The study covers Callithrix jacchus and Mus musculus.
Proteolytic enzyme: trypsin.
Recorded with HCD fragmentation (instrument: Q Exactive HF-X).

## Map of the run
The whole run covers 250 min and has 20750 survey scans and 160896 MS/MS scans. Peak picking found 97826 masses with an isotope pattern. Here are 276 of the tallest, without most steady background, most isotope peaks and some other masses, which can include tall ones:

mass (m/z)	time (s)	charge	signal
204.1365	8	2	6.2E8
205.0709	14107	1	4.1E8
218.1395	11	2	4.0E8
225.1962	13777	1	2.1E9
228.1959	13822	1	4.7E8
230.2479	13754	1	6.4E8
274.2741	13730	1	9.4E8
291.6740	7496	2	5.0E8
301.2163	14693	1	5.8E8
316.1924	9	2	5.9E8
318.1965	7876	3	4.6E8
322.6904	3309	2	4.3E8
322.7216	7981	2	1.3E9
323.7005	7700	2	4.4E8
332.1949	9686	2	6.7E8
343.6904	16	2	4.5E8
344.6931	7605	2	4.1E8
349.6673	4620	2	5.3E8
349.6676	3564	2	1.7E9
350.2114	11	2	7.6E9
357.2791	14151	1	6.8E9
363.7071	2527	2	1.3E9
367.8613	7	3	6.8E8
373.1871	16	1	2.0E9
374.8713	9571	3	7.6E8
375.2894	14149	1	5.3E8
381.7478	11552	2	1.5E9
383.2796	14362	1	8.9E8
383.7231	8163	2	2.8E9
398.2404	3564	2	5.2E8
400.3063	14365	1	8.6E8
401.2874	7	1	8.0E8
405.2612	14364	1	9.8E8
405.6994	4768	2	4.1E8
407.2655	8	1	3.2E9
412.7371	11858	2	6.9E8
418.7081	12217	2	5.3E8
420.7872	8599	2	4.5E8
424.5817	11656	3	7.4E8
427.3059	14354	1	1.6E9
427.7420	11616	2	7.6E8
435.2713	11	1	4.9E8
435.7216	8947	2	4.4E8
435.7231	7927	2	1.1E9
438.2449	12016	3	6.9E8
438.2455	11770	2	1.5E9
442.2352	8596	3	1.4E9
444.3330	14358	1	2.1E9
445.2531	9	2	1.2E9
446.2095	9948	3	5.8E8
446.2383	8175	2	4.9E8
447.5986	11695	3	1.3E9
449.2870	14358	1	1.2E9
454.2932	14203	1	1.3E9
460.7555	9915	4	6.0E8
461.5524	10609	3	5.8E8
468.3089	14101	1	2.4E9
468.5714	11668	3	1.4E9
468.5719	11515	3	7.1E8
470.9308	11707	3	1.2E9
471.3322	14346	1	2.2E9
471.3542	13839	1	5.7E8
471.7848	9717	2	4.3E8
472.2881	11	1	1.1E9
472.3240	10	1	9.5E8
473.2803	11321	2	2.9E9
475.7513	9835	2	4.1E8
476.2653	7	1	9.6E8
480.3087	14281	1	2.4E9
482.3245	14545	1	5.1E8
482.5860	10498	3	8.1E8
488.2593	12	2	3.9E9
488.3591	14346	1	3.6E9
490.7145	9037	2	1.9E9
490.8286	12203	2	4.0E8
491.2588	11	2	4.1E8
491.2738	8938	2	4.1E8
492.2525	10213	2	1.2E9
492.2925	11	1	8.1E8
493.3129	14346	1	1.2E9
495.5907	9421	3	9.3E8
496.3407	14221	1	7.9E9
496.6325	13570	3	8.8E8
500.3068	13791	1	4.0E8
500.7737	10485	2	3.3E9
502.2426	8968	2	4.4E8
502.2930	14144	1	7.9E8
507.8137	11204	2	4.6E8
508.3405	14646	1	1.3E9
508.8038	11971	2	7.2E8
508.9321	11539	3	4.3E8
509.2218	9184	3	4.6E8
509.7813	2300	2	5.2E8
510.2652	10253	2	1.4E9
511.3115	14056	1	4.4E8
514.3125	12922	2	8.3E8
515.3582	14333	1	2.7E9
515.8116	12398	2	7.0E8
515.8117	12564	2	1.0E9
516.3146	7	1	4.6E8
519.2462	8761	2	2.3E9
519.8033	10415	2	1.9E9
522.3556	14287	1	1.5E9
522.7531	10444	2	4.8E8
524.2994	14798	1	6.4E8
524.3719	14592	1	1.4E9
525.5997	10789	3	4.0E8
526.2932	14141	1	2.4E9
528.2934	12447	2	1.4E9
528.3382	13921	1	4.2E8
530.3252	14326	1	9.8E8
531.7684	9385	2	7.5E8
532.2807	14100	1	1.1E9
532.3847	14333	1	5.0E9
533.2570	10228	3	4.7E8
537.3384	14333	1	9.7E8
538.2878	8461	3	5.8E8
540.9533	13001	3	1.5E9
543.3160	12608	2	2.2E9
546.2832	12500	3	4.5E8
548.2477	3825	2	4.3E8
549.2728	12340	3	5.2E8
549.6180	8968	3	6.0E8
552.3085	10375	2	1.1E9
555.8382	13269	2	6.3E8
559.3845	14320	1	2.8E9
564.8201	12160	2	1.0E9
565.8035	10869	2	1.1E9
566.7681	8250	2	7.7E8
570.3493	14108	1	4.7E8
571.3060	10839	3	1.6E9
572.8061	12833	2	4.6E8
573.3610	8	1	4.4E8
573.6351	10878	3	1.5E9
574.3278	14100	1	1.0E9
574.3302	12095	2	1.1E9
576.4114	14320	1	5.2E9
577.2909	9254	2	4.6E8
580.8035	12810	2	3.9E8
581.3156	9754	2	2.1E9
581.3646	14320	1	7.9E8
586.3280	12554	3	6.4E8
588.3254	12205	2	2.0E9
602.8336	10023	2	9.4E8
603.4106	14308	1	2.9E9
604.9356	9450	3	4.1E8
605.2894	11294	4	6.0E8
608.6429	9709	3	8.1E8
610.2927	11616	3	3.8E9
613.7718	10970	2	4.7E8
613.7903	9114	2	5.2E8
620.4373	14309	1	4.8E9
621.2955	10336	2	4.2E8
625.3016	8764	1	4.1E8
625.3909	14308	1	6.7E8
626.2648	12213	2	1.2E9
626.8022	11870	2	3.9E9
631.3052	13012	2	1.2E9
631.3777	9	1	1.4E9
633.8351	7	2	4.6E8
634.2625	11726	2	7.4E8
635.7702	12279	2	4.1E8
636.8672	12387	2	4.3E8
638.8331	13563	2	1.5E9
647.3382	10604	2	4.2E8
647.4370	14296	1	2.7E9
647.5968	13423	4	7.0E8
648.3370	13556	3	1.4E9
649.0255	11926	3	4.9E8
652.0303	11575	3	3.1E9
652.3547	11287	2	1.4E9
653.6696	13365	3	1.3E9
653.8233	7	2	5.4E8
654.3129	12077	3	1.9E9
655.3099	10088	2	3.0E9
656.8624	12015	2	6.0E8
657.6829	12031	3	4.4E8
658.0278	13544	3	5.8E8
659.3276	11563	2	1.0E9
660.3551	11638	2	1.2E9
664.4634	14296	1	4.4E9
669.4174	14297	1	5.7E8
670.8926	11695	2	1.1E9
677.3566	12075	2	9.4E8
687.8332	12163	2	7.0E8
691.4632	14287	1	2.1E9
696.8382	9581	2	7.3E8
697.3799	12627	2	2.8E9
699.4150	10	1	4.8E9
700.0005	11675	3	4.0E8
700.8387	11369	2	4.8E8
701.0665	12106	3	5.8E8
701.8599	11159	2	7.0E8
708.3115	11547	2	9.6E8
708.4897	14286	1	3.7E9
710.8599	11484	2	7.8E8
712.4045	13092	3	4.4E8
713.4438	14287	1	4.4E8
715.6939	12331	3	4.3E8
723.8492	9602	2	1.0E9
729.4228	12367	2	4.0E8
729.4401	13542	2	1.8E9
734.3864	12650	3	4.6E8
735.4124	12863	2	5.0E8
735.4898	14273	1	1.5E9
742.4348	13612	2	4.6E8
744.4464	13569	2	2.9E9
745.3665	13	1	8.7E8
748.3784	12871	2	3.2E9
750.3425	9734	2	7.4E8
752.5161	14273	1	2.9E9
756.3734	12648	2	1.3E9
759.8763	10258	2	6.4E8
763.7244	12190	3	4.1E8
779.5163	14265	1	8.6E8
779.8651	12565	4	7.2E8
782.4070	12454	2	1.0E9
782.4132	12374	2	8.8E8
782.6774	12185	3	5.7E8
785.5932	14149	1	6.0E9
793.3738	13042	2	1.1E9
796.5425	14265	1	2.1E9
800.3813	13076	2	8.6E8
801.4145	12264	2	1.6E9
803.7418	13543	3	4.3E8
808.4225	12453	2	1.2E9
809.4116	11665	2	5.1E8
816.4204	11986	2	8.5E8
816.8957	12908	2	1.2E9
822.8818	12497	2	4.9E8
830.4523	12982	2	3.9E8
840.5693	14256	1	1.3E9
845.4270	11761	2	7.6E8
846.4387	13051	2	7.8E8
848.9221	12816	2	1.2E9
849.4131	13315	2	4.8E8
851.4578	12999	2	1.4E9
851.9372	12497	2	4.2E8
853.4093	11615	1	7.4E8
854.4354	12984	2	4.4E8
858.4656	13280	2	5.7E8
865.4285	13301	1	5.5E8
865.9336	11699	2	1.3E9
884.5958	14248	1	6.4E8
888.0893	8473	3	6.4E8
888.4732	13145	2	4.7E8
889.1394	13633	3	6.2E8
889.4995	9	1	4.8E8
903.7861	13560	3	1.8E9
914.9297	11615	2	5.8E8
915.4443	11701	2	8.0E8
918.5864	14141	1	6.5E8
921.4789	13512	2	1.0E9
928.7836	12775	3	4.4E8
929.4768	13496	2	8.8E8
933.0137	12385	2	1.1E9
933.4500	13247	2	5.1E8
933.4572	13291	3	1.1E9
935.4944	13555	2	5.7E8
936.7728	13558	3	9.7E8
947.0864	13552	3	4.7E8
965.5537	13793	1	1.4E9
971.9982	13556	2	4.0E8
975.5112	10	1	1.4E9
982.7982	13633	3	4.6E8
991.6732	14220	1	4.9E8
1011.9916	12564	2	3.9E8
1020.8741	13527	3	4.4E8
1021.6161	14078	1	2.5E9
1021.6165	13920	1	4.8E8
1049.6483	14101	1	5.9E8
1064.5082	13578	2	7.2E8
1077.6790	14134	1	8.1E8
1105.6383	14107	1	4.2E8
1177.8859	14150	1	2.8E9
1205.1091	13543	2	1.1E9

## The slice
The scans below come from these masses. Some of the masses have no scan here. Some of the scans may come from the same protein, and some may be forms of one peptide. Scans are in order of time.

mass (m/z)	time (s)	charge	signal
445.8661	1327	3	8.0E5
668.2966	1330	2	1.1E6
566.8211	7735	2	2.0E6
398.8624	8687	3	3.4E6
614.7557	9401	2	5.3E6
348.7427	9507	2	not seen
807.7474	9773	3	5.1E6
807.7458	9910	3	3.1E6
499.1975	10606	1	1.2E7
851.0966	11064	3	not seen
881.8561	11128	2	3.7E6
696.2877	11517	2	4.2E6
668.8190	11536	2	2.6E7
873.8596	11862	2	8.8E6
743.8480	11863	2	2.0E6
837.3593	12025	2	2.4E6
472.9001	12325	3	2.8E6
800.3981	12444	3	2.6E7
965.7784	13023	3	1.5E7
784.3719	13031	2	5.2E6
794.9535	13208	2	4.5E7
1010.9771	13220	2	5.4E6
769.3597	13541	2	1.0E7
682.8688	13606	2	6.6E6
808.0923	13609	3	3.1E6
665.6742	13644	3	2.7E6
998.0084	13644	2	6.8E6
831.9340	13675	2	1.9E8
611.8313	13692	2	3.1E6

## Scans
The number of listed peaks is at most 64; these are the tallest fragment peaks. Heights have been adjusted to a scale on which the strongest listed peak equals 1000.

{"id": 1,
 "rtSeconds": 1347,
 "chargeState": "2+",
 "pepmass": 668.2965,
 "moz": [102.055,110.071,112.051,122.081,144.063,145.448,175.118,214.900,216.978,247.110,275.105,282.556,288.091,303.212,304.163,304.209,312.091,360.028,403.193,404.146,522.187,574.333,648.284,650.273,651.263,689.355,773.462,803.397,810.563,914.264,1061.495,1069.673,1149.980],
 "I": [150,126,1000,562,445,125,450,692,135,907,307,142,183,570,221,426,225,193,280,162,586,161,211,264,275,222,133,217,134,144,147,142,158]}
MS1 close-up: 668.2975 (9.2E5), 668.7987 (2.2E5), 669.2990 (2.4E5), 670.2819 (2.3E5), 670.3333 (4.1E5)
Sequence: C[+58.0055]LEENN[+0.9840]GVDKR
Certainty: probable
Close rivals: none close
Identified fragments: [(175.118, "y1 +R"), (303.212, "y2 +K"), (574.333, "y5 +GVD"), (689.355, "y6 +N[+0.9840]"), (803.397, "y7 +N"), (275.105, "b2 +C[+58.0055]L"), (404.146, "b3 +E"), (247.110, "a2"), (102.055, "immonium E")]

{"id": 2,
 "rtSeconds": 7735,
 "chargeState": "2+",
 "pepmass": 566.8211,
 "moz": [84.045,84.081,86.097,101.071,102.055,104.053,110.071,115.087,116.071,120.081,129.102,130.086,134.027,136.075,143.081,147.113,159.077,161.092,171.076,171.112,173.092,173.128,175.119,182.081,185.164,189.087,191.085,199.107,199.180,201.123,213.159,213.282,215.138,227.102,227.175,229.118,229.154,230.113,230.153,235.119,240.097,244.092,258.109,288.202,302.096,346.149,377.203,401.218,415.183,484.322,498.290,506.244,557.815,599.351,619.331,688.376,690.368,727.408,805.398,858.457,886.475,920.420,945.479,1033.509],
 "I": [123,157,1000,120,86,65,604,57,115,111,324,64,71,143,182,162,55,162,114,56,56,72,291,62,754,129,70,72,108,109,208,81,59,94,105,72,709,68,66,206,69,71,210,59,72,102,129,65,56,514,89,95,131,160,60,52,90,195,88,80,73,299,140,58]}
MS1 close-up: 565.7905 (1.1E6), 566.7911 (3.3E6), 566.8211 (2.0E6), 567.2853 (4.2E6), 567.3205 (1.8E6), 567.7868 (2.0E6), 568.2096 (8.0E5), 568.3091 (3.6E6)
Sequence: HPELTKPTPL
Certainty: unlikely
Close rivals: none close
Identified fragments: [(229.154, "y2 +PL"), (498.290, "y9++"), (235.119, "b2 +HP"), (346.149, "b3-H2O"), (688.376, "b6-H2O"), (886.475, "b8-H2O"), (557.815, "parent-H2O++"), (84.045, "immonium E-H2O"), (84.081, "immonium K-NH3"), (86.097, "immonium L/I"), (102.055, "immonium E"), (110.071, "immonium H")]

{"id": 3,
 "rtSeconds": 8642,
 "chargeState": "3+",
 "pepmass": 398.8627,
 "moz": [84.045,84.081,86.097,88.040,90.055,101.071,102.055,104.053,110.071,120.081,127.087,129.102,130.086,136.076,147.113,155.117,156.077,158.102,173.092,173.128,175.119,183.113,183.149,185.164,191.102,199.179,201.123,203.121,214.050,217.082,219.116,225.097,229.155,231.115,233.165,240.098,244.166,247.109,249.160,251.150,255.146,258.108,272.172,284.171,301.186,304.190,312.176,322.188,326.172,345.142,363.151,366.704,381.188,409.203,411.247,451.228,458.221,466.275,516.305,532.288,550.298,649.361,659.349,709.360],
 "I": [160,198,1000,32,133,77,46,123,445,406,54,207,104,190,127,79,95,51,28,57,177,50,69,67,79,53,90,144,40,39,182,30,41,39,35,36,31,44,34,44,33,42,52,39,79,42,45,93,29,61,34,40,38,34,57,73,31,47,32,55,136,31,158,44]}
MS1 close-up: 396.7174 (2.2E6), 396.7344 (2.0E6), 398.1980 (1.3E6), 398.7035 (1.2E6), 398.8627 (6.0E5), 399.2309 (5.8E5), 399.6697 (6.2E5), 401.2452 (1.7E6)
Sequence: HC[+58.0055]TFPHLPGK
Certainty: unlikely
Close rivals: TDQLGM[+15.9949]FTHK picked at isotope +1 - unlikely
More than one sequence is compatible with the scan.
Identified fragments, taking the likeliest candidate: [(147.113, "y1 +K"), (301.186, "y3 +PG"), (129.102, "y1-H2O"), (130.086, "y1-NH3"), (84.081, "immonium K-NH3"), (86.097, "immonium L/I"), (110.071, "immonium H"), (120.081, "immonium F")]

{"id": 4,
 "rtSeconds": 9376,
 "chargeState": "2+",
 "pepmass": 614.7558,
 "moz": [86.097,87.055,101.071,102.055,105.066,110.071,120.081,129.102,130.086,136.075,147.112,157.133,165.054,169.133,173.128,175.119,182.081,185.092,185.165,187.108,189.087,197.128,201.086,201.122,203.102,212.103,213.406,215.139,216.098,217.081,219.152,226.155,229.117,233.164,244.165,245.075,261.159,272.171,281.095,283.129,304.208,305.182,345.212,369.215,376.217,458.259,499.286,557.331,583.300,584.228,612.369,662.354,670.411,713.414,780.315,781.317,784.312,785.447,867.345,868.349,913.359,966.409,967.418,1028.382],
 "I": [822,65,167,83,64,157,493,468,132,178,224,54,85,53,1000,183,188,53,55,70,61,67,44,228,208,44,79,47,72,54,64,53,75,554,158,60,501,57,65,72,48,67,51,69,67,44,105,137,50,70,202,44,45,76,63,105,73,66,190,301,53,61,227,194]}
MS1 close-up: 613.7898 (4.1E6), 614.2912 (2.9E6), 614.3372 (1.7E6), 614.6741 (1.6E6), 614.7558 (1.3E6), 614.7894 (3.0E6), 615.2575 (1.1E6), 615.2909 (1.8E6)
Sequence: SIDEAEC[+58.0055]FEK
Certainty: likely
Close rivals: none close
Identified fragments: [(147.112, "y1 +K"), (584.228, "y4 +C[+58.0055]FE"), (784.312, "y6 +AE"), (913.359, "y7 +E"), (1028.382, "y8 +D"), (201.122, "b2 +SI"), (129.102, "y1-H2O"), (130.086, "y1-NH3"), (173.128, "a2"), (86.097, "immonium L/I"), (102.055, "immonium E"), (120.081, "immonium F")]

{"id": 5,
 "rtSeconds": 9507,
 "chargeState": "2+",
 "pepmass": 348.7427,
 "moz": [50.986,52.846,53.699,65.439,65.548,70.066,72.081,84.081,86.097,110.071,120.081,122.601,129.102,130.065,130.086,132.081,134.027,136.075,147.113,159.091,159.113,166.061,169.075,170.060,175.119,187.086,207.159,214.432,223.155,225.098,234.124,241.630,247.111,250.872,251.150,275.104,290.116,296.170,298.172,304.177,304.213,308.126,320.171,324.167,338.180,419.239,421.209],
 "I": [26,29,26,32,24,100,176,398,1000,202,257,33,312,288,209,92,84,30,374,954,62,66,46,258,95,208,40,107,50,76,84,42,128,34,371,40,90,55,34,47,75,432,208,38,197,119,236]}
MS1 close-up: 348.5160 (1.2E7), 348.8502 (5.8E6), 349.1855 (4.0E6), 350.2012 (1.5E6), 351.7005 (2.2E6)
Sequence: no reliable match

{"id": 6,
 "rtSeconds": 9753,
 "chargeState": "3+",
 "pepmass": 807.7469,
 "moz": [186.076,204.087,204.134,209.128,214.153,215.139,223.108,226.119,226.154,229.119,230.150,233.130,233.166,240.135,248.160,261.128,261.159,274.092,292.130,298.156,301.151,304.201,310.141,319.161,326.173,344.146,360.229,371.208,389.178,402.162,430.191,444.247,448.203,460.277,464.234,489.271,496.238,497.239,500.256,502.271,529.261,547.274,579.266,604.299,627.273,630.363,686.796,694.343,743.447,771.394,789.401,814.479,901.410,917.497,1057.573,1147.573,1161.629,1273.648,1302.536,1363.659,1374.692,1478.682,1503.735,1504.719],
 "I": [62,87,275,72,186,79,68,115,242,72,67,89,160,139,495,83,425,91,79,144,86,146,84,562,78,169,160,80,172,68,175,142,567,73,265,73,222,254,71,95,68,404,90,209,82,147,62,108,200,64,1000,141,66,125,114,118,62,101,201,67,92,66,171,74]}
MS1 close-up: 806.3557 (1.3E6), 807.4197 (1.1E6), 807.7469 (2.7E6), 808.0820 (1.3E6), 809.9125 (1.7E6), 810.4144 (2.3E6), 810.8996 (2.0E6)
Sequence: KPYQLIAQDSETEKPIDSETK picked at isotope +1
Certainty: confident
Close rivals: none close
Identified fragments: [(248.160, "y2 +TK"), (464.234, "y4 +SE"), (579.266, "y5 +D"), (789.401, "y7 +PI"), (917.497, "y8 +K"), (1147.573, "y10 +TE"), (1363.659, "y12 +SE"), (1478.682, "y13 +D"), (226.154, "b2 +KP"), (630.363, "b5 +YQL"), (743.447, "b6 +I"), (814.479, "b7 +A"), (1057.573, "b9 +QD"), (1273.648, "b11 +SE"), (1374.692, "b12 +T"), (1503.735, "b13 +E"), (230.150, "y2-H2O"), (771.394, "y7-H2O"), (209.128, "b2-NH3"), (371.208, "b3-H2O"), (500.256, "b4-NH3"), (326.173, "int. PID"), (402.162, "int. AQDS")]

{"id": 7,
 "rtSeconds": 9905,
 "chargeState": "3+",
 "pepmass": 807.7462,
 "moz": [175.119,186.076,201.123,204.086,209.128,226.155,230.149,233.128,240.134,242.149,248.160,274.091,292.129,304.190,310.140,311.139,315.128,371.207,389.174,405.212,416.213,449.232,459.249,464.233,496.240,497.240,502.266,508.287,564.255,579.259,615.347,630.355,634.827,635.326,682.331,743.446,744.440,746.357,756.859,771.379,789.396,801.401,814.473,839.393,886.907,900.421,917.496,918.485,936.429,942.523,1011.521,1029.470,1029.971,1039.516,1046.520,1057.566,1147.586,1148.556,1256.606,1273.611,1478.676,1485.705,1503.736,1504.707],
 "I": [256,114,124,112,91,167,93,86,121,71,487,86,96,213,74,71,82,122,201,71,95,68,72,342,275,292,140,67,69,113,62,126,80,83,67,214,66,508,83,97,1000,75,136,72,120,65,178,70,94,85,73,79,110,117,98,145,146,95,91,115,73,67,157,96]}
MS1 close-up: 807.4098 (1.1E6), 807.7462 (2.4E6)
Sequence: KPYQLIAQDSETEKPIDSETK picked at isotope +1
Certainty: confident
Close rivals: none close
Identified fragments: [(248.160, "y2 +TK"), (464.233, "y4 +SE"), (579.259, "y5 +D"), (789.396, "y7 +PI"), (917.496, "y8 +K"), (459.249, "y8++"), (1046.520, "y9 +E"), (1147.586, "y10 +T"), (682.331, "y12++ +SE"), (1478.676, "y13 +D"), (839.393, "y15++ +AQ"), (226.155, "b2 +KP"), (630.355, "b5 +YQL"), (743.446, "b6 +I"), (814.473, "b7 +A"), (942.523, "b8 +Q"), (1057.566, "b9 +D"), (1503.736, "b13"), (230.149, "y2-H2O"), (771.379, "y7-H2O"), (209.128, "b2-NH3"), (371.207, "b3-H2O"), (1256.606, "b11-NH3"), (1485.705, "b13-H2O"), (801.401, "parent-H2O+++"), (242.149, "int. QL"), (292.129, "int. YQ"), (315.128, "int. AQD"), (405.212, "int. YQL"), (502.266, "int. PYQL"), (615.347, "int. PYQLI")]

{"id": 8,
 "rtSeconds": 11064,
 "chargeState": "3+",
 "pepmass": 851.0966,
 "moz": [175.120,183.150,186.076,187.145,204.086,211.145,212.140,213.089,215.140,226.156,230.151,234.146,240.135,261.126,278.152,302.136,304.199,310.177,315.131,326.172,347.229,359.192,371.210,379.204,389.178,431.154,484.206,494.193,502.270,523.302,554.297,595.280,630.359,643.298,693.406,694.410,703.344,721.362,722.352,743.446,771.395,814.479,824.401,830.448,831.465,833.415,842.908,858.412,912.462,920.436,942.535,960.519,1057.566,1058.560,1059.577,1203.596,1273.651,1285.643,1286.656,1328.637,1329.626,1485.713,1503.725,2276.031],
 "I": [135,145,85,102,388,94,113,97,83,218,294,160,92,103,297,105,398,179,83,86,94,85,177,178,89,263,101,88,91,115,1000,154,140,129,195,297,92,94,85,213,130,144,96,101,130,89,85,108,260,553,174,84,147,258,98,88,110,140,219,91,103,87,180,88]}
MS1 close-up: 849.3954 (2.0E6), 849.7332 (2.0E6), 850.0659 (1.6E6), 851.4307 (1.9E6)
Sequence: KPYQLIAQDSETEKPIDSETKM
Certainty: probable
Close rivals: none close
Identified fragments: [(278.152, "y2 +KM"), (379.204, "y3 +T"), (595.280, "y5 +SE"), (920.436, "y8 +PID"), (226.156, "b2 +KP"), (630.359, "b5 +YQL"), (743.446, "b6 +I"), (814.479, "b7 +A"), (942.535, "b8 +Q"), (1057.566, "b9 +D"), (1273.651, "b11 +SE"), (1503.725, "b13 +TE"), (261.126, "y2-NH3"), (371.210, "b3-H2O"), (1485.713, "b13-H2O"), (315.131, "int. AQD"), (326.172, "int. PID"), (359.192, "int. TEK"), (389.178, "int. PYQ")]

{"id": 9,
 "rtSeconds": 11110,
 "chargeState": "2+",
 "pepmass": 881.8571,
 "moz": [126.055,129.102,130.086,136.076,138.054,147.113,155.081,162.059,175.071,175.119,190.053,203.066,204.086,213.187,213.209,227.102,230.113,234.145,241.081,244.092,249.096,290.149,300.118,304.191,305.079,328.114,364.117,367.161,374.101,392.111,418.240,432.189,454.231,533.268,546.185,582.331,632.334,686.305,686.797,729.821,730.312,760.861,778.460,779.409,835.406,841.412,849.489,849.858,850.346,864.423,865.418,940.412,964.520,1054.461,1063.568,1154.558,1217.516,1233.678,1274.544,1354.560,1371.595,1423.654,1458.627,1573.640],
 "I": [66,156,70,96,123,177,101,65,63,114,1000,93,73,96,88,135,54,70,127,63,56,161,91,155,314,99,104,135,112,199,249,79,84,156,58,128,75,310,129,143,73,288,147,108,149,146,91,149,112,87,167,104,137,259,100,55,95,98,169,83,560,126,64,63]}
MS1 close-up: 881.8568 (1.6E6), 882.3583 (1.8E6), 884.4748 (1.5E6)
Sequence: [+42.0106]-M[+15.9949]DSPGYNC[+58.0055]FVDRDK
Certainty: confident
Close rivals: none close
Identified fragments: [(147.113, "y1 +K"), (418.240, "y3 +RD"), (533.268, "y4 +D"), (632.334, "y5 +V"), (779.409, "y6 +F"), (940.412, "y7 +C[+58.0055]"), (1054.461, "y8 +N"), (1217.516, "y9 +Y"), (1274.544, "y10 +G"), (1371.595, "y11 +P"), (686.305, "y11++"), (1458.627, "y12 +S"), (729.821, "y12++"), (1573.640, "y13 +D"), (190.053, "b1 +[+42.0106]-M[+15.9949]"), (305.079, "b2 +D"), (392.111, "b3 +S"), (546.185, "b5 +PG"), (129.102, "y1-H2O"), (130.086, "y1-NH3"), (1354.560, "y11-NH3"), (241.081, "b2-CH4SO"), (328.114, "b3-CH4SO"), (374.101, "b3-H2O"), (162.059, "a1"), (364.117, "a3"), (849.858, "parent-CH4SO++"), (155.081, "int. PG"), (175.071, "int. DS-CO"), (203.066, "int. DS"), (300.118, "int. DSP"), (432.189, "int. PGYN"), (136.076, "immonium Y")]
Probably co-isolated: QTAASAGLVDAPVPAPAAR (2+, m/z 881.98): y1 175.119, b2 230.113, y6 582.331, y8 778.460, y9 849.489, y10 964.520

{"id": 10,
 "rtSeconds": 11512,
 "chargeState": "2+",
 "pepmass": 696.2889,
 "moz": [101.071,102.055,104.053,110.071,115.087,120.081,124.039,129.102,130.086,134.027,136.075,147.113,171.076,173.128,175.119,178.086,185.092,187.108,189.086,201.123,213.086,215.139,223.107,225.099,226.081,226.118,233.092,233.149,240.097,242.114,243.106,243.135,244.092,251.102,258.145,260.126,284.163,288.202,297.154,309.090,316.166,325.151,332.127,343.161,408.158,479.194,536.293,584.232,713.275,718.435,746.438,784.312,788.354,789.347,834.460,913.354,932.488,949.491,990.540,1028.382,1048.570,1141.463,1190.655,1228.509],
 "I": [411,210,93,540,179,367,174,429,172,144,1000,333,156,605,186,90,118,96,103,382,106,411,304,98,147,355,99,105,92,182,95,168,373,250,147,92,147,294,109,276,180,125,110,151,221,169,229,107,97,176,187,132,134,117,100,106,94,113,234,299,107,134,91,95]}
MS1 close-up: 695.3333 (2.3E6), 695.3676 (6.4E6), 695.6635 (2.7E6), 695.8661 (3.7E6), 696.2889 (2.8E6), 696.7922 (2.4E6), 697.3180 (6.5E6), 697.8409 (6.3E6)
Sequence: YSIDEAEC[+58.0055]FEK
Certainty: confident
Close rivals: none close
Identified fragments: [(147.113, "y1 +K"), (584.232, "y4 +C[+58.0055]FE"), (713.275, "y5 +E"), (784.312, "y6 +A"), (913.354, "y7 +E"), (1028.382, "y8 +D"), (1141.463, "y9 +I"), (1228.509, "y10 +S"), (251.102, "b2 +YS"), (129.102, "y1-H2O"), (130.086, "y1-NH3"), (258.145, "y2-H2O"), (233.092, "b2-H2O"), (223.107, "a2"), (102.055, "immonium E"), (120.081, "immonium F"), (136.075, "immonium Y")]

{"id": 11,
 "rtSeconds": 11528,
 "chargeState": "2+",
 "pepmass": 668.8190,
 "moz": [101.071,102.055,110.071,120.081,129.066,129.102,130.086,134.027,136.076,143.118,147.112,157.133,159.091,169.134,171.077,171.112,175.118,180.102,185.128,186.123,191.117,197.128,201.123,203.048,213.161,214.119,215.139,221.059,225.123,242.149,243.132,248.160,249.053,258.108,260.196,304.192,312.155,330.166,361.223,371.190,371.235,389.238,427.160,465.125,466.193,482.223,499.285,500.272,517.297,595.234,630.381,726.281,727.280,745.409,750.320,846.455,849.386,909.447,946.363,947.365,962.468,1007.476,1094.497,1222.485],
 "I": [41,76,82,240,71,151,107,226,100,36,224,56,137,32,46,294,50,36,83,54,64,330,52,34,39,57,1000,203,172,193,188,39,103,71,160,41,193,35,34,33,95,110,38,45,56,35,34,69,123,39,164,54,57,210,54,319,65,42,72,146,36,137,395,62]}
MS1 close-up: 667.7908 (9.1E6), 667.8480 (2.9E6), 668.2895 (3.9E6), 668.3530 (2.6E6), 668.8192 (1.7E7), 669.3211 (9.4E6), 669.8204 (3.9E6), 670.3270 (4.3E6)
Sequence: ELSC[+58.0055]TDLQELK
Certainty: confident
Close rivals: none close
Identified fragments: [(147.112, "y1 +K"), (260.196, "y2 +L"), (389.238, "y3 +E"), (517.297, "y4 +Q"), (630.381, "y5 +L"), (745.409, "y6 +D"), (846.455, "y7 +T"), (1007.476, "y8 +C[+58.0055]"), (1094.497, "y9 +S"), (243.132, "b2 +EL"), (330.166, "b3 +S"), (129.102, "y1-H2O"), (130.086, "y1-NH3"), (499.285, "y4-H2O"), (500.272, "y4-NH3"), (225.123, "b2-H2O"), (312.155, "b3-H2O"), (102.055, "a1"), (215.139, "a2"), (201.123, "int. LS"), (221.059, "int. SC[+58.0055]-CO"), (249.053, "int. SC[+58.0055]"), (258.108, "int. QE"), (371.190, "int. LQE"), (465.125, "int. SC[+58.0055]TD"), (101.071, "immonium Q")]
Probably co-isolated: IGAFGYMEC[+58.0055]SAK (2+, m/z 667.79): b2 171.112, b3 242.149, y4 466.193, y5 595.234, y6 726.281, y8 946.363

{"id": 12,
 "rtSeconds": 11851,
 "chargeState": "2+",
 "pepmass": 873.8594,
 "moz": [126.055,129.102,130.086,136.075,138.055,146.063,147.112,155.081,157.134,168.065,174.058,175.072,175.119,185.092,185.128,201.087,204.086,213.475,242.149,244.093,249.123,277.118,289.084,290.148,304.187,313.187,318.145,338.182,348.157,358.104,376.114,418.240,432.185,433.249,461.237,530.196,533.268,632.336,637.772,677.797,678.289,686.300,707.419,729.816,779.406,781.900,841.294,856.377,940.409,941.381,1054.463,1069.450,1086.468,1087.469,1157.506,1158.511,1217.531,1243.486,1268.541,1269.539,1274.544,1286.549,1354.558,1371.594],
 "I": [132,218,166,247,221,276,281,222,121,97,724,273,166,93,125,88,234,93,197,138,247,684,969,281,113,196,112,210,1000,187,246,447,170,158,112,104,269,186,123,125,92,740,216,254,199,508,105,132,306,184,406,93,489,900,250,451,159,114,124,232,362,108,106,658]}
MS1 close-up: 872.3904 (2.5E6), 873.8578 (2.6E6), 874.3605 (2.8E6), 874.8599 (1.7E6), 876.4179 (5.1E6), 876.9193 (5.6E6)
Relative to scan 9, the neutral mass is about 16.00 Da lighter. Shared peaks include scan 9's y6, y7, y8, y9, y10, y11, y11++ and y12++. Moved by the same mass: scan 9's b1 to 174.058, b2 to 289.084, b3 to 376.114, b5 to 530.196.
Sequence: [+42.0106]-MDSPGYNC[+58.0055]FVDRDK
Certainty: confident
Close rivals: none close
Identified fragments: [(147.112, "y1 +K"), (418.240, "y3 +RD"), (533.268, "y4 +D"), (632.336, "y5 +V"), (779.406, "y6 +F"), (940.409, "y7 +C[+58.0055]"), (1054.463, "y8 +N"), (1217.531, "y9 +Y"), (1274.544, "y10 +G"), (637.772, "y10++"), (1371.594, "y11 +P"), (686.300, "y11++"), (729.816, "y12++ +S"), (174.058, "b1 +[+42.0106]-M"), (289.084, "b2 +D"), (376.114, "b3 +S"), (530.196, "b5 +PG"), (129.102, "y1-H2O"), (130.086, "y1-NH3"), (1354.558, "y11-NH3"), (677.797, "y11-NH3++"), (358.104, "b3-H2O"), (146.063, "a1"), (155.081, "int. PG"), (185.092, "int. SP"), (318.145, "int. PGY"), (432.185, "int. PGYN"), (136.075, "immonium Y")]

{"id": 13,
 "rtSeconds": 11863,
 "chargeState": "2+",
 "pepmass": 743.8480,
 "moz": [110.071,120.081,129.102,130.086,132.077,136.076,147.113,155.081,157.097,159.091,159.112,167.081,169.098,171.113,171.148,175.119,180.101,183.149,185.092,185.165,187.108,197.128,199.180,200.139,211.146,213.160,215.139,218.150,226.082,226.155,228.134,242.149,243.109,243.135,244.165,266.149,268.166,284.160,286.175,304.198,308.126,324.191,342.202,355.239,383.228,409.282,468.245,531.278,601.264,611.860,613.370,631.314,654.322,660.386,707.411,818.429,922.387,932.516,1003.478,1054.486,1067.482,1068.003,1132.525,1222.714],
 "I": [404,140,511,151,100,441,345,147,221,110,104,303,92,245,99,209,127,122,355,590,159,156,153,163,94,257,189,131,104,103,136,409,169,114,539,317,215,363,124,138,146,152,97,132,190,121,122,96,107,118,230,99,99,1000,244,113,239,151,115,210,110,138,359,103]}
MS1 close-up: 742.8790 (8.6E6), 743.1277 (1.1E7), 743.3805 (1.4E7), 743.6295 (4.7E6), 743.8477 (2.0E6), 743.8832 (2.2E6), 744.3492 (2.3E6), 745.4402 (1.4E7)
Sequence: ATLM[+15.9949]GEDVWSYAK
Certainty: confident
Close rivals: none close
Identified fragments: [(147.113, "y1 +K"), (218.150, "y2 +A"), (468.245, "y4 +SY"), (654.322, "y5 +W"), (1054.486, "y9"), (601.264, "y10++ +M[+15.9949]"), (286.175, "b3 +ATL"), (129.102, "y1-H2O"), (130.086, "y1-NH3"), (200.139, "y2-H2O"), (155.081, "b2-H2O"), (268.166, "b3-H2O"), (136.076, "immonium Y"), (159.091, "immonium W")]

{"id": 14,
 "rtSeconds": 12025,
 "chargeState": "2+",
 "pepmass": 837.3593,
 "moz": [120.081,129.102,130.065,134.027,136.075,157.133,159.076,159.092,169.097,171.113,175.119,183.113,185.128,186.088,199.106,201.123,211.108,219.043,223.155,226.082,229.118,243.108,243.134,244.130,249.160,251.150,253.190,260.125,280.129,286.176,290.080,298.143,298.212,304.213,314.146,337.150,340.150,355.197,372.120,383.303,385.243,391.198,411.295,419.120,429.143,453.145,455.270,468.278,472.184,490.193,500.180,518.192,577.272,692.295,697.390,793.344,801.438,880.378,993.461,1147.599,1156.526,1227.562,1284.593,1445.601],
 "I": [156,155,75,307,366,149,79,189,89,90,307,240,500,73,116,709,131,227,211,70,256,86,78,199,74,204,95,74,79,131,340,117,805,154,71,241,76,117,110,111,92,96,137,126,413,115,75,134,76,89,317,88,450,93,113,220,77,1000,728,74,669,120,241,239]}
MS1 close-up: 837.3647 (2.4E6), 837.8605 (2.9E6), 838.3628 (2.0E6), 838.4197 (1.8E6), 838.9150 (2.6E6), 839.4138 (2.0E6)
Sequence: EVC[+58.0055]GAYLSTDWSER
Certainty: confident
Close rivals: none close
Identified fragments: [(175.119, "y1 +R"), (391.198, "y3 +SE"), (577.272, "y4 +W"), (692.295, "y5 +D"), (793.344, "y6 +T"), (880.378, "y7 +S"), (993.461, "y8 +L"), (1156.526, "y9 +Y"), (1227.562, "y10 +A"), (1284.593, "y11 +G"), (1445.601, "y12 +C[+58.0055]"), (229.118, "b2 +EV"), (518.192, "b5 +C[+58.0055]GA"), (211.108, "b2-H2O"), (372.120, "b3-H2O"), (429.143, "b4-H2O"), (500.180, "b5-H2O"), (201.123, "a2"), (490.193, "a5"), (219.043, "int. C[+58.0055]G"), (290.080, "int. C[+58.0055]GA"), (453.145, "int. C[+58.0055]GAY"), (136.075, "immonium Y"), (159.092, "immonium W")]

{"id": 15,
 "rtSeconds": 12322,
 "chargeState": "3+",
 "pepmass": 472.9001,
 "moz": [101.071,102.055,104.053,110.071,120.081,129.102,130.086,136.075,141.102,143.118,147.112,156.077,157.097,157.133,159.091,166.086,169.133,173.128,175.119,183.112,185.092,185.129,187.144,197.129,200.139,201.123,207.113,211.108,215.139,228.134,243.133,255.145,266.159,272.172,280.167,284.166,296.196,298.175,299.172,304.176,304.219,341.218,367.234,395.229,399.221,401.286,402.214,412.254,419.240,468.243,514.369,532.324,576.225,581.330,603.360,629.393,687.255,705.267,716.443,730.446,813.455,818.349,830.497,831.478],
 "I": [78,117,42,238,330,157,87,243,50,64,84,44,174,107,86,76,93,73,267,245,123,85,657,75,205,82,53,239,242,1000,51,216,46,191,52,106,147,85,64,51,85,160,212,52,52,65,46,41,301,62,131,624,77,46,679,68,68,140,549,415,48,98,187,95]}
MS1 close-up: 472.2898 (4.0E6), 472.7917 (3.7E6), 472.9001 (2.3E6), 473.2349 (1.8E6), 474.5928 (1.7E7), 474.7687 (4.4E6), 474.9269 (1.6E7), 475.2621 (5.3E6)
Sequence: SPVTTLLEC[+58.0055]MHK
Certainty: probable
Close rivals: none close
Identified fragments: [(147.112, "y1 +K"), (576.225, "y4 +C[+58.0055]MH"), (705.267, "y5 +E"), (818.349, "y6 +L"), (185.092, "b2 +SP"), (129.102, "y1-H2O"), (130.086, "y1-NH3"), (266.159, "y2-H2O"), (687.255, "y5-H2O"), (468.243, "b5-H2O"), (581.330, "b6-H2O"), (157.097, "a2"), (102.055, "immonium E"), (104.053, "immonium M"), (110.071, "immonium H")]
Probably co-isolated: LNLALFPR (2+, m/z 472.29): y1 175.119, b2 228.134, y2 272.172, b3 341.218, b4 412.254, y3 419.240, y4 532.324, y5 603.360, y6 716.443

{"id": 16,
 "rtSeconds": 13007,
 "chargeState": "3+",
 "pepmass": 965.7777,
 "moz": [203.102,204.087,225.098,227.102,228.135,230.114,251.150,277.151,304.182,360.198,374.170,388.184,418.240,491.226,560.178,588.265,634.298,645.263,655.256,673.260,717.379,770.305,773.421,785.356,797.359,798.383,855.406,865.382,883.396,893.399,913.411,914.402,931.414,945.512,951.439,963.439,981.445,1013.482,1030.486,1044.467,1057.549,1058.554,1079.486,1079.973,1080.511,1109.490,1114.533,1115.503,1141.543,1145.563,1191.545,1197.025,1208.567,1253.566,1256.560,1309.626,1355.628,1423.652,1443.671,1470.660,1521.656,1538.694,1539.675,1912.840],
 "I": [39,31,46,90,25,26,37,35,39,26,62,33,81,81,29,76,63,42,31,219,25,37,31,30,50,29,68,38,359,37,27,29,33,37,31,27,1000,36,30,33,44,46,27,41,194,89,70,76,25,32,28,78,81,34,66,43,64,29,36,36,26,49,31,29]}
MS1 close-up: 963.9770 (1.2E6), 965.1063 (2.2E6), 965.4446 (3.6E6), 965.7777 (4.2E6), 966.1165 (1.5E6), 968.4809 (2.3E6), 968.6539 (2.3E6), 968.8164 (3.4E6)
Sequence: HSSSC[+58.0055]LPLPEFVDNTQVPSYC[+58.0055]LNAR picked at isotope +2
Certainty: confident
Close rivals: none close
Identified fragments: [(360.198, "y3 +NAR"), (634.298, "y5 +C[+58.0055]L"), (797.359, "y6 +Y"), (981.445, "y8 +PS"), (491.226, "y8++"), (1080.511, "y9 +V"), (1208.567, "y10 +Q"), (1309.626, "y11 +T"), (1423.652, "y12 +N"), (1538.694, "y13 +D"), (225.098, "b2 +HS"), (560.178, "b5 +SSC[+58.0055]"), (673.260, "b6 +L"), (770.305, "b7 +P"), (883.396, "b8 +L"), (1109.490, "b10 +PE"), (1256.560, "b11 +F"), (1355.628, "b12 +V"), (1470.660, "b13 +D"), (963.439, "y8-H2O"), (1191.545, "y10-NH3"), (1521.656, "y13-NH3"), (655.256, "b6-H2O"), (865.382, "b8-H2O"), (645.263, "a6"), (855.406, "a8"), (227.102, "int. PE"), (228.135, "int. QV"), (230.114, "int. TQ"), (374.170, "int. PEF"), (588.265, "int. PEFVD")]

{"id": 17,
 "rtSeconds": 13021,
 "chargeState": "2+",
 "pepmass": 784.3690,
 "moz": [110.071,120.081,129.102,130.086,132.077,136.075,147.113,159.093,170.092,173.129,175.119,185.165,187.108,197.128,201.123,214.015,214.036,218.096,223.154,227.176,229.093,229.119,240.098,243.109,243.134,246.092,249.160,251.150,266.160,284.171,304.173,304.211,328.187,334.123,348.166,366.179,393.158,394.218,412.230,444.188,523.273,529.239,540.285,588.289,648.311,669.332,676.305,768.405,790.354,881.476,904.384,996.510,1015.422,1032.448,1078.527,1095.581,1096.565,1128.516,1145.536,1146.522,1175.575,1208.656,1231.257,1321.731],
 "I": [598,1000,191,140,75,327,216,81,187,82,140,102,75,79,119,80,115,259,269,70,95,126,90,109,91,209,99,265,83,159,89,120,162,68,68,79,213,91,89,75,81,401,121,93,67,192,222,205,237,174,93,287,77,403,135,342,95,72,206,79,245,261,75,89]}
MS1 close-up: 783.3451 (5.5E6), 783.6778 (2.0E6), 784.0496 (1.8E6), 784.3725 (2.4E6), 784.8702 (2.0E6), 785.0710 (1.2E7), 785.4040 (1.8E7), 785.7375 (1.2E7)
Sequence: NMFPPNLVEAC[+58.0055]FK
Certainty: probable
Close rivals: none close
Identified fragments: [(147.113, "y1 +K"), (1078.527, "y9"), (1175.575, "y10 +P"), (588.289, "y10++"), (246.092, "b2 +NM"), (393.158, "b3 +F"), (129.102, "y1-H2O"), (130.086, "y1-NH3"), (218.096, "a2"), (120.081, "immonium F")]

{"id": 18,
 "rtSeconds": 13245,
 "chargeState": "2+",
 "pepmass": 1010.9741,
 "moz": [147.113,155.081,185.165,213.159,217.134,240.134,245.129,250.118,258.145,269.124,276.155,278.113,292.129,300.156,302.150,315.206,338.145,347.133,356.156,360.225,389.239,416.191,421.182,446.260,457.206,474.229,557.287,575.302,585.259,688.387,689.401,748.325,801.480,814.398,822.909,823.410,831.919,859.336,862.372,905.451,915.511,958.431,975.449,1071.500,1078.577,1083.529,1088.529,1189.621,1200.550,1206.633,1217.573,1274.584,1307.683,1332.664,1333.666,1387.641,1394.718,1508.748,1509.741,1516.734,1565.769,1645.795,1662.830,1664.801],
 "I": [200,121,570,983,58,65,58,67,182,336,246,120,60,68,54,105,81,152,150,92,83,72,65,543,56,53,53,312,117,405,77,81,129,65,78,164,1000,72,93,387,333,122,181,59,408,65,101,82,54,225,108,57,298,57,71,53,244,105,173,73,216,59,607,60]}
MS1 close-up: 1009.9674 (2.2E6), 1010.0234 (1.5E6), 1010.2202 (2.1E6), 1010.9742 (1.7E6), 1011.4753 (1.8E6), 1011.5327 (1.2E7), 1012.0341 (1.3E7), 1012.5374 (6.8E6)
Sequence: NYSFPLNNLVC[+58.0055]SYDSVK
Certainty: probable
Close rivals: none close
Identified fragments: [(147.113, "y1 +K"), (859.336, "y7"), (958.431, "y8 +V"), (1071.500, "y9 +L"), (1509.741, "y13"), (278.113, "b2 +NY"), (315.206, "y3-H2O"), (347.133, "b3-H2O"), (250.118, "a2")]
Probably co-isolated: VLFPGNSTQYNILEGLEK (2+, m/z 1011.54): b2 213.159, y2 276.155, b3 360.225, y3 389.239, y4 446.260, y5 575.302, y6 688.387, y8 915.511, y9 1078.577, y10 1206.633, y11 1307.683, y12 1394.718, y13 1508.748, y14 1565.769, y15 1662.830

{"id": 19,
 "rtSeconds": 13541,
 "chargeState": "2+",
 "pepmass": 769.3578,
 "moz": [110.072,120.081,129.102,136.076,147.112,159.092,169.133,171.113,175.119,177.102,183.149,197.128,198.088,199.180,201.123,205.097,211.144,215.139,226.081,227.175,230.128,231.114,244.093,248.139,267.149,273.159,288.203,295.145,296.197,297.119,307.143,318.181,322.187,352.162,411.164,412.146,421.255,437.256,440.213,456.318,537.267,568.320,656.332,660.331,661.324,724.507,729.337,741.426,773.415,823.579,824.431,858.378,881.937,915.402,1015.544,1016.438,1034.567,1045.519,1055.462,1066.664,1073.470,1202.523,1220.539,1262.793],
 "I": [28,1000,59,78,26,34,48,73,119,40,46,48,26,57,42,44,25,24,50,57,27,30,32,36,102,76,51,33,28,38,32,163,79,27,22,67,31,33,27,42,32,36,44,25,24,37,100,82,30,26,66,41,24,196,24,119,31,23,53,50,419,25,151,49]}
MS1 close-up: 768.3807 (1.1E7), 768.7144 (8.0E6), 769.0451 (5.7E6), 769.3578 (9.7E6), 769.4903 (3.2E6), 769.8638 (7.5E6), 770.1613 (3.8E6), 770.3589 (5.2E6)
Sequence: LGFFGTGEC[+58.0055]FVFR
Certainty: confident
Close rivals: none close
Identified fragments: [(175.119, "y1 +R"), (322.187, "y2 +F"), (421.255, "y3 +V"), (568.320, "y4 +F"), (729.337, "y5 +C[+58.0055]"), (858.378, "y6 +E"), (915.402, "y7 +G"), (1073.470, "y9 +GT"), (1220.539, "y10 +F"), (171.113, "b2 +LG"), (318.181, "b3 +F"), (1055.462, "y9-H2O"), (1202.523, "y10-H2O"), (177.102, "int. GF-CO"), (205.097, "int. GF"), (267.149, "int. FF-CO"), (295.145, "int. FF"), (352.162, "int. GFF"), (120.081, "immonium F")]

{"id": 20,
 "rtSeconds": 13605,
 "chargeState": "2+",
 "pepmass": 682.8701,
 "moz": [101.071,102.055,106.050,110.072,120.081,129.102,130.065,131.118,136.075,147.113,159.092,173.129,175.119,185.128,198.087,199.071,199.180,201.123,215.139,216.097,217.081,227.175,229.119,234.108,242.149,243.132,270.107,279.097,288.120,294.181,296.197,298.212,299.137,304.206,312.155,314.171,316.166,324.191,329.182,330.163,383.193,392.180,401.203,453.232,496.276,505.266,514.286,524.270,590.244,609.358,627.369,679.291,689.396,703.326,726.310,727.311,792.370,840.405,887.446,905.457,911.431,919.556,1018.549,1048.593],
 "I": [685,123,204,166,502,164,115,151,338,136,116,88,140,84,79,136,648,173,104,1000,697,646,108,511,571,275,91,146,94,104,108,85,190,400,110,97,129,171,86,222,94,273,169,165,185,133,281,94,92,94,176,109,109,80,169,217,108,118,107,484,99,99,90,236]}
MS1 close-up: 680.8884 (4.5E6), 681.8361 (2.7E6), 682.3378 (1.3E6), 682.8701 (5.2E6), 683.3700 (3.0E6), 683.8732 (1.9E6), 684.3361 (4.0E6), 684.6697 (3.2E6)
Sequence: LLASEIYDILQS
Certainty: confident
Close rivals: none close
Identified fragments: [(106.050, "y1 +S"), (234.108, "y2 +Q"), (227.175, "b2 +LL"), (298.212, "b3 +A"), (514.286, "b5 +SE"), (627.369, "b6 +I"), (905.457, "b8 +YD"), (1018.549, "b9 +I"), (216.097, "y2-H2O"), (217.081, "y2-NH3"), (329.182, "y3-H2O"), (330.163, "y3-NH3"), (496.276, "b5-H2O"), (609.358, "b6-H2O"), (887.446, "b8-H2O"), (199.180, "a2"), (185.128, "int. LA"), (201.123, "int. DI-CO"), (215.139, "int. EI-CO"), (229.119, "int. DI"), (242.149, "int. LQ"), (243.132, "int. EI"), (270.107, "int. ASE-H2O"), (279.097, "int. YD"), (288.120, "int. ASE"), (392.180, "int. IYD"), (401.203, "int. LASE"), (505.266, "int. IYDI"), (101.071, "immonium Q"), (102.055, "immonium E"), (136.075, "immonium Y")]

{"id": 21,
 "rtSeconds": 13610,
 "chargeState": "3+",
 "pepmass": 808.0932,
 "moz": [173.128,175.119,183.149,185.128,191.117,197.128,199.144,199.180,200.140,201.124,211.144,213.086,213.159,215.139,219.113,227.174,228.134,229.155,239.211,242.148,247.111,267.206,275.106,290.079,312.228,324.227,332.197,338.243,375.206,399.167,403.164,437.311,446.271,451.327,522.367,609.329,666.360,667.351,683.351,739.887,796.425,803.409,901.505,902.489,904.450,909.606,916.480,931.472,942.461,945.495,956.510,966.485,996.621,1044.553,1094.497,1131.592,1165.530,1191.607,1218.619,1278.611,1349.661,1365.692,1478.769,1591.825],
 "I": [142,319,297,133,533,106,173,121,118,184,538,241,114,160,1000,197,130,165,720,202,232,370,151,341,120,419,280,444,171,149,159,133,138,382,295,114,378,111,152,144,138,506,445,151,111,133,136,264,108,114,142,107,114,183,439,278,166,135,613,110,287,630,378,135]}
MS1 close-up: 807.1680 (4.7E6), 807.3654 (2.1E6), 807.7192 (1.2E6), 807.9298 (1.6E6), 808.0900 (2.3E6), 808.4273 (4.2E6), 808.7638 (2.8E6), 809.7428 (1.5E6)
Sequence: FALC[+58.0055]QPLLLFSSLQHGYSLAR
Certainty: confident
Close rivals: none close
Identified fragments: [(175.119, "y1 +R"), (446.271, "y4 +SLA"), (609.329, "y5 +Y"), (666.360, "y6 +G"), (803.409, "y7 +H"), (931.472, "y8 +Q"), (1044.553, "y9 +L"), (1131.592, "y10 +S"), (1218.619, "y11 +S"), (1365.692, "y12 +F"), (683.351, "y12++"), (1478.769, "y13 +L"), (739.887, "y13++"), (796.425, "y14++ +L"), (901.505, "y16++ +PL"), (219.113, "b2 +FA"), (332.197, "b3 +L"), (956.510, "y17-H2O++"), (191.117, "a2"), (173.128, "int. SL-CO"), (183.149, "int. PL-CO"), (185.128, "int. AL"), (199.180, "int. LL-CO"), (201.124, "int. SL"), (211.144, "int. PL"), (227.174, "int. LL"), (242.148, "int. LQ"), (247.111, "int. LC[+58.0055]-CO"), (275.106, "int. LC[+58.0055]"), (290.079, "int. C[+58.0055]Q"), (324.227, "int. PLL"), (403.164, "int. LC[+58.0055]Q"), (437.311, "int. PLLL")]

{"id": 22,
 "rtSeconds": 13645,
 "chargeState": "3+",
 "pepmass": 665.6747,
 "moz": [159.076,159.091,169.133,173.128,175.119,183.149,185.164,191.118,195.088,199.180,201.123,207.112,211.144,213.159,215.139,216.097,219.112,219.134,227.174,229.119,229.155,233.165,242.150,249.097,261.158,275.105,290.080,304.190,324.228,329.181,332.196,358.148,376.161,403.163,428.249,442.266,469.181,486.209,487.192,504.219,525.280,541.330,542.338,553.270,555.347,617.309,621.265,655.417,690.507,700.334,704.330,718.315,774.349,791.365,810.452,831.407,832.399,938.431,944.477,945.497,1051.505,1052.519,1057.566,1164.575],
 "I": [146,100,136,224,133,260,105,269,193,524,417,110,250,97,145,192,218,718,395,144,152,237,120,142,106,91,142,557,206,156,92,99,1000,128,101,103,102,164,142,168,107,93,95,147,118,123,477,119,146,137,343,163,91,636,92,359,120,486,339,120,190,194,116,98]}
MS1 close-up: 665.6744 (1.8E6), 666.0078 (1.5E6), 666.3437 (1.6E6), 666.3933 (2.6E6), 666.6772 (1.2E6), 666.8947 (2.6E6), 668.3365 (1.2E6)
Relative to scan 21, this peptide measures about 427.26 Da lighter. The peaks in common include that scan's b2 and b3. Shifted by that mass: scan 21's y7 to 376.161 (y3 here), y8 to 504.219 (y4 here), y9 to 617.309 (y5 here), y10 to 704.330 (y6 here), y11 to 791.365 (y7 here).
Sequence: FALC[+58.0055]QPLLLFSSLQHGY
Certainty: confident
Close rivals: none close
Identified fragments: [(376.161, "y3 +HGY"), (504.219, "y4 +Q"), (617.309, "y5 +L"), (704.330, "y6 +S"), (791.365, "y7 +S"), (938.431, "y8 +F"), (1051.505, "y9 +L"), (1164.575, "y10 +L"), (832.399, "y14++"), (219.112, "b2 +FA"), (332.196, "b3 +L"), (621.265, "b5 +C[+58.0055]Q"), (718.315, "b6 +P"), (831.407, "b7 +L"), (944.477, "b8 +L"), (1057.566, "b9 +L"), (358.148, "y3-H2O"), (486.209, "y4-H2O"), (487.192, "y4-NH3"), (774.349, "y7-NH3"), (191.118, "a2"), (324.228, "int. PLL"), (329.181, "int. SLQ"), (403.163, "int. LC[+58.0055]Q")]

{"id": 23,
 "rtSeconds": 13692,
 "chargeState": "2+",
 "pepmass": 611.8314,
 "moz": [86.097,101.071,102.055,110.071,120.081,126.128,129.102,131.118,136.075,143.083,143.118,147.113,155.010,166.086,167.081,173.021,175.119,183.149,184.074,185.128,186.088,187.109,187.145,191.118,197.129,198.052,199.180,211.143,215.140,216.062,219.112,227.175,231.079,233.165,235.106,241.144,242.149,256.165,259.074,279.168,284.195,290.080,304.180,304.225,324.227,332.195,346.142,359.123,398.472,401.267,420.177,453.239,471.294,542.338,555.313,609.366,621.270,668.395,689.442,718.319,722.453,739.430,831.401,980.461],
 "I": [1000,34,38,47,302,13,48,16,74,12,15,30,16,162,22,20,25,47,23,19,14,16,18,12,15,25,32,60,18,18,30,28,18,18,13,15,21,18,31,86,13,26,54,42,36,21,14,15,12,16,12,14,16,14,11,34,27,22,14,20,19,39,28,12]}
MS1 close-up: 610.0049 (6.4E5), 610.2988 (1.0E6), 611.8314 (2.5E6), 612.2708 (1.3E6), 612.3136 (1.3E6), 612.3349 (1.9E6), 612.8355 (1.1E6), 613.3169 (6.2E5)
Relative to scan 22, this peptide measures about 772.35 Da lighter. The peaks in common include that scan's b2, b3, b5, b6 and b7.
Sequence: FALC[+58.0055]QPLLLF
Certainty: confident
Close rivals: none close
Identified fragments: [(166.086, "y1 +F"), (279.168, "y2 +L"), (219.112, "b2 +FA"), (332.195, "b3 +L"), (621.270, "b5 +C[+58.0055]Q"), (718.319, "b6 +P"), (831.401, "b7 +L"), (191.118, "a2"), (183.149, "int. PL-CO"), (185.128, "int. AL"), (199.180, "int. LL-CO"), (211.143, "int. PL"), (227.175, "int. LL"), (290.080, "int. C[+58.0055]Q"), (324.227, "int. PLL"), (346.142, "int. ALC[+58.0055]"), (86.097, "immonium L/I"), (101.071, "immonium Q"), (120.081, "immonium F")]

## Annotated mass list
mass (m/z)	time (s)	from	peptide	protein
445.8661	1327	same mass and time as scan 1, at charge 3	C[+58.0055]LEENN[+0.9840]GVDKR	SLC1A3 (or a close relative)
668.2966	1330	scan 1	C[+58.0055]LEENN[+0.9840]GVDKR	SLC1A3 (or a close relative)
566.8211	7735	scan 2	HPELTKPTPL (only a guess)	TBC1D24, if the peptide is right
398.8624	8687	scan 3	HC[+58.0055]TFPHLPGK (only a guess)	VCPIP1, if the peptide is right
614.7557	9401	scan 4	SIDEAEC[+58.0055]FEK (uncertain)	TBC1D24, if the peptide is right
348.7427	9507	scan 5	unlabelled	-
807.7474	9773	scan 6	KPYQLIAQDSETEKPIDSETK picked at isotope +1	SLC1A3
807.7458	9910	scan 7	KPYQLIAQDSETEKPIDSETK picked at isotope +1	SLC1A3
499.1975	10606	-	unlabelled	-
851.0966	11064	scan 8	KPYQLIAQDSETEKPIDSETKM	SLC1A3
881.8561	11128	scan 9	[+42.0106]-M[+15.9949]DSPGYNC[+58.0055]FVDRDK	TBC1D24
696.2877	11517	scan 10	YSIDEAEC[+58.0055]FEK	TBC1D24
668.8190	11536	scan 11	ELSC[+58.0055]TDLQELK	TBC1D24
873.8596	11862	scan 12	[+42.0106]-MDSPGYNC[+58.0055]FVDRDK	TBC1D24
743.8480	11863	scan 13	ATLM[+15.9949]GEDVWSYAK	VCPIP1
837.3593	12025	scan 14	EVC[+58.0055]GAYLSTDWSER	TBC1D24
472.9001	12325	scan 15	SPVTTLLEC[+58.0055]MHK	ADAR
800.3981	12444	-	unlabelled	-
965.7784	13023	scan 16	HSSSC[+58.0055]LPLPEFVDNTQVPSYC[+58.0055]LNAR picked at isotope +2	TBC1D24
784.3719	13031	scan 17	NMFPPNLVEAC[+58.0055]FK	SLC1A3 (or a close relative)
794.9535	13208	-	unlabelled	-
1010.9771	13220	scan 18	NYSFPLNNLVC[+58.0055]SYDSVK	VCPIP1
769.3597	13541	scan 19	LGFFGTGEC[+58.0055]FVFR	TBC1D24
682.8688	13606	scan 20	LLASEIYDILQS	Armc1
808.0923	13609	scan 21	FALC[+58.0055]QPLLLFSSLQHGYSLAR	TBC1D24
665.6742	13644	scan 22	FALC[+58.0055]QPLLLFSSLQHGY	TBC1D24
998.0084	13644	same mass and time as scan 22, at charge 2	FALC[+58.0055]QPLLLFSSLQHGY	TBC1D24
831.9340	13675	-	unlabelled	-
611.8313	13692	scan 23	FALC[+58.0055]QPLLLF	TBC1D24

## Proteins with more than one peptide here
- Scans 1, 6, 7, 8 and 17: 4 peptides of Amino acid transporter (SLC1A3, A0A2R8PDV9). These scans cover residues 189-201, 388-398 and 534-555 of its 555 residues. 2 of the peptides could also come from a close relative.
- Scans 9, 10, 11, 12, 14, 16, 19, 21, 22 and 23: 9 peptides of TBC1 domain family member 24 (TBC1D24, F7G5C2). These scans cover residues 1-14, 26-36, 85-109, 144-154, 361-381, 402-415 and 422-434 of its 559 residues. Scans 2 and 4 may belong here too.
- Scans 13 and 18: 2 peptides of Deubiquitinating protein VCPIP1 (VCPIP1, F7IMP8). These scans cover residues 512-528 and 905-917 of its 1224 residues. Scan 3 may belong here too.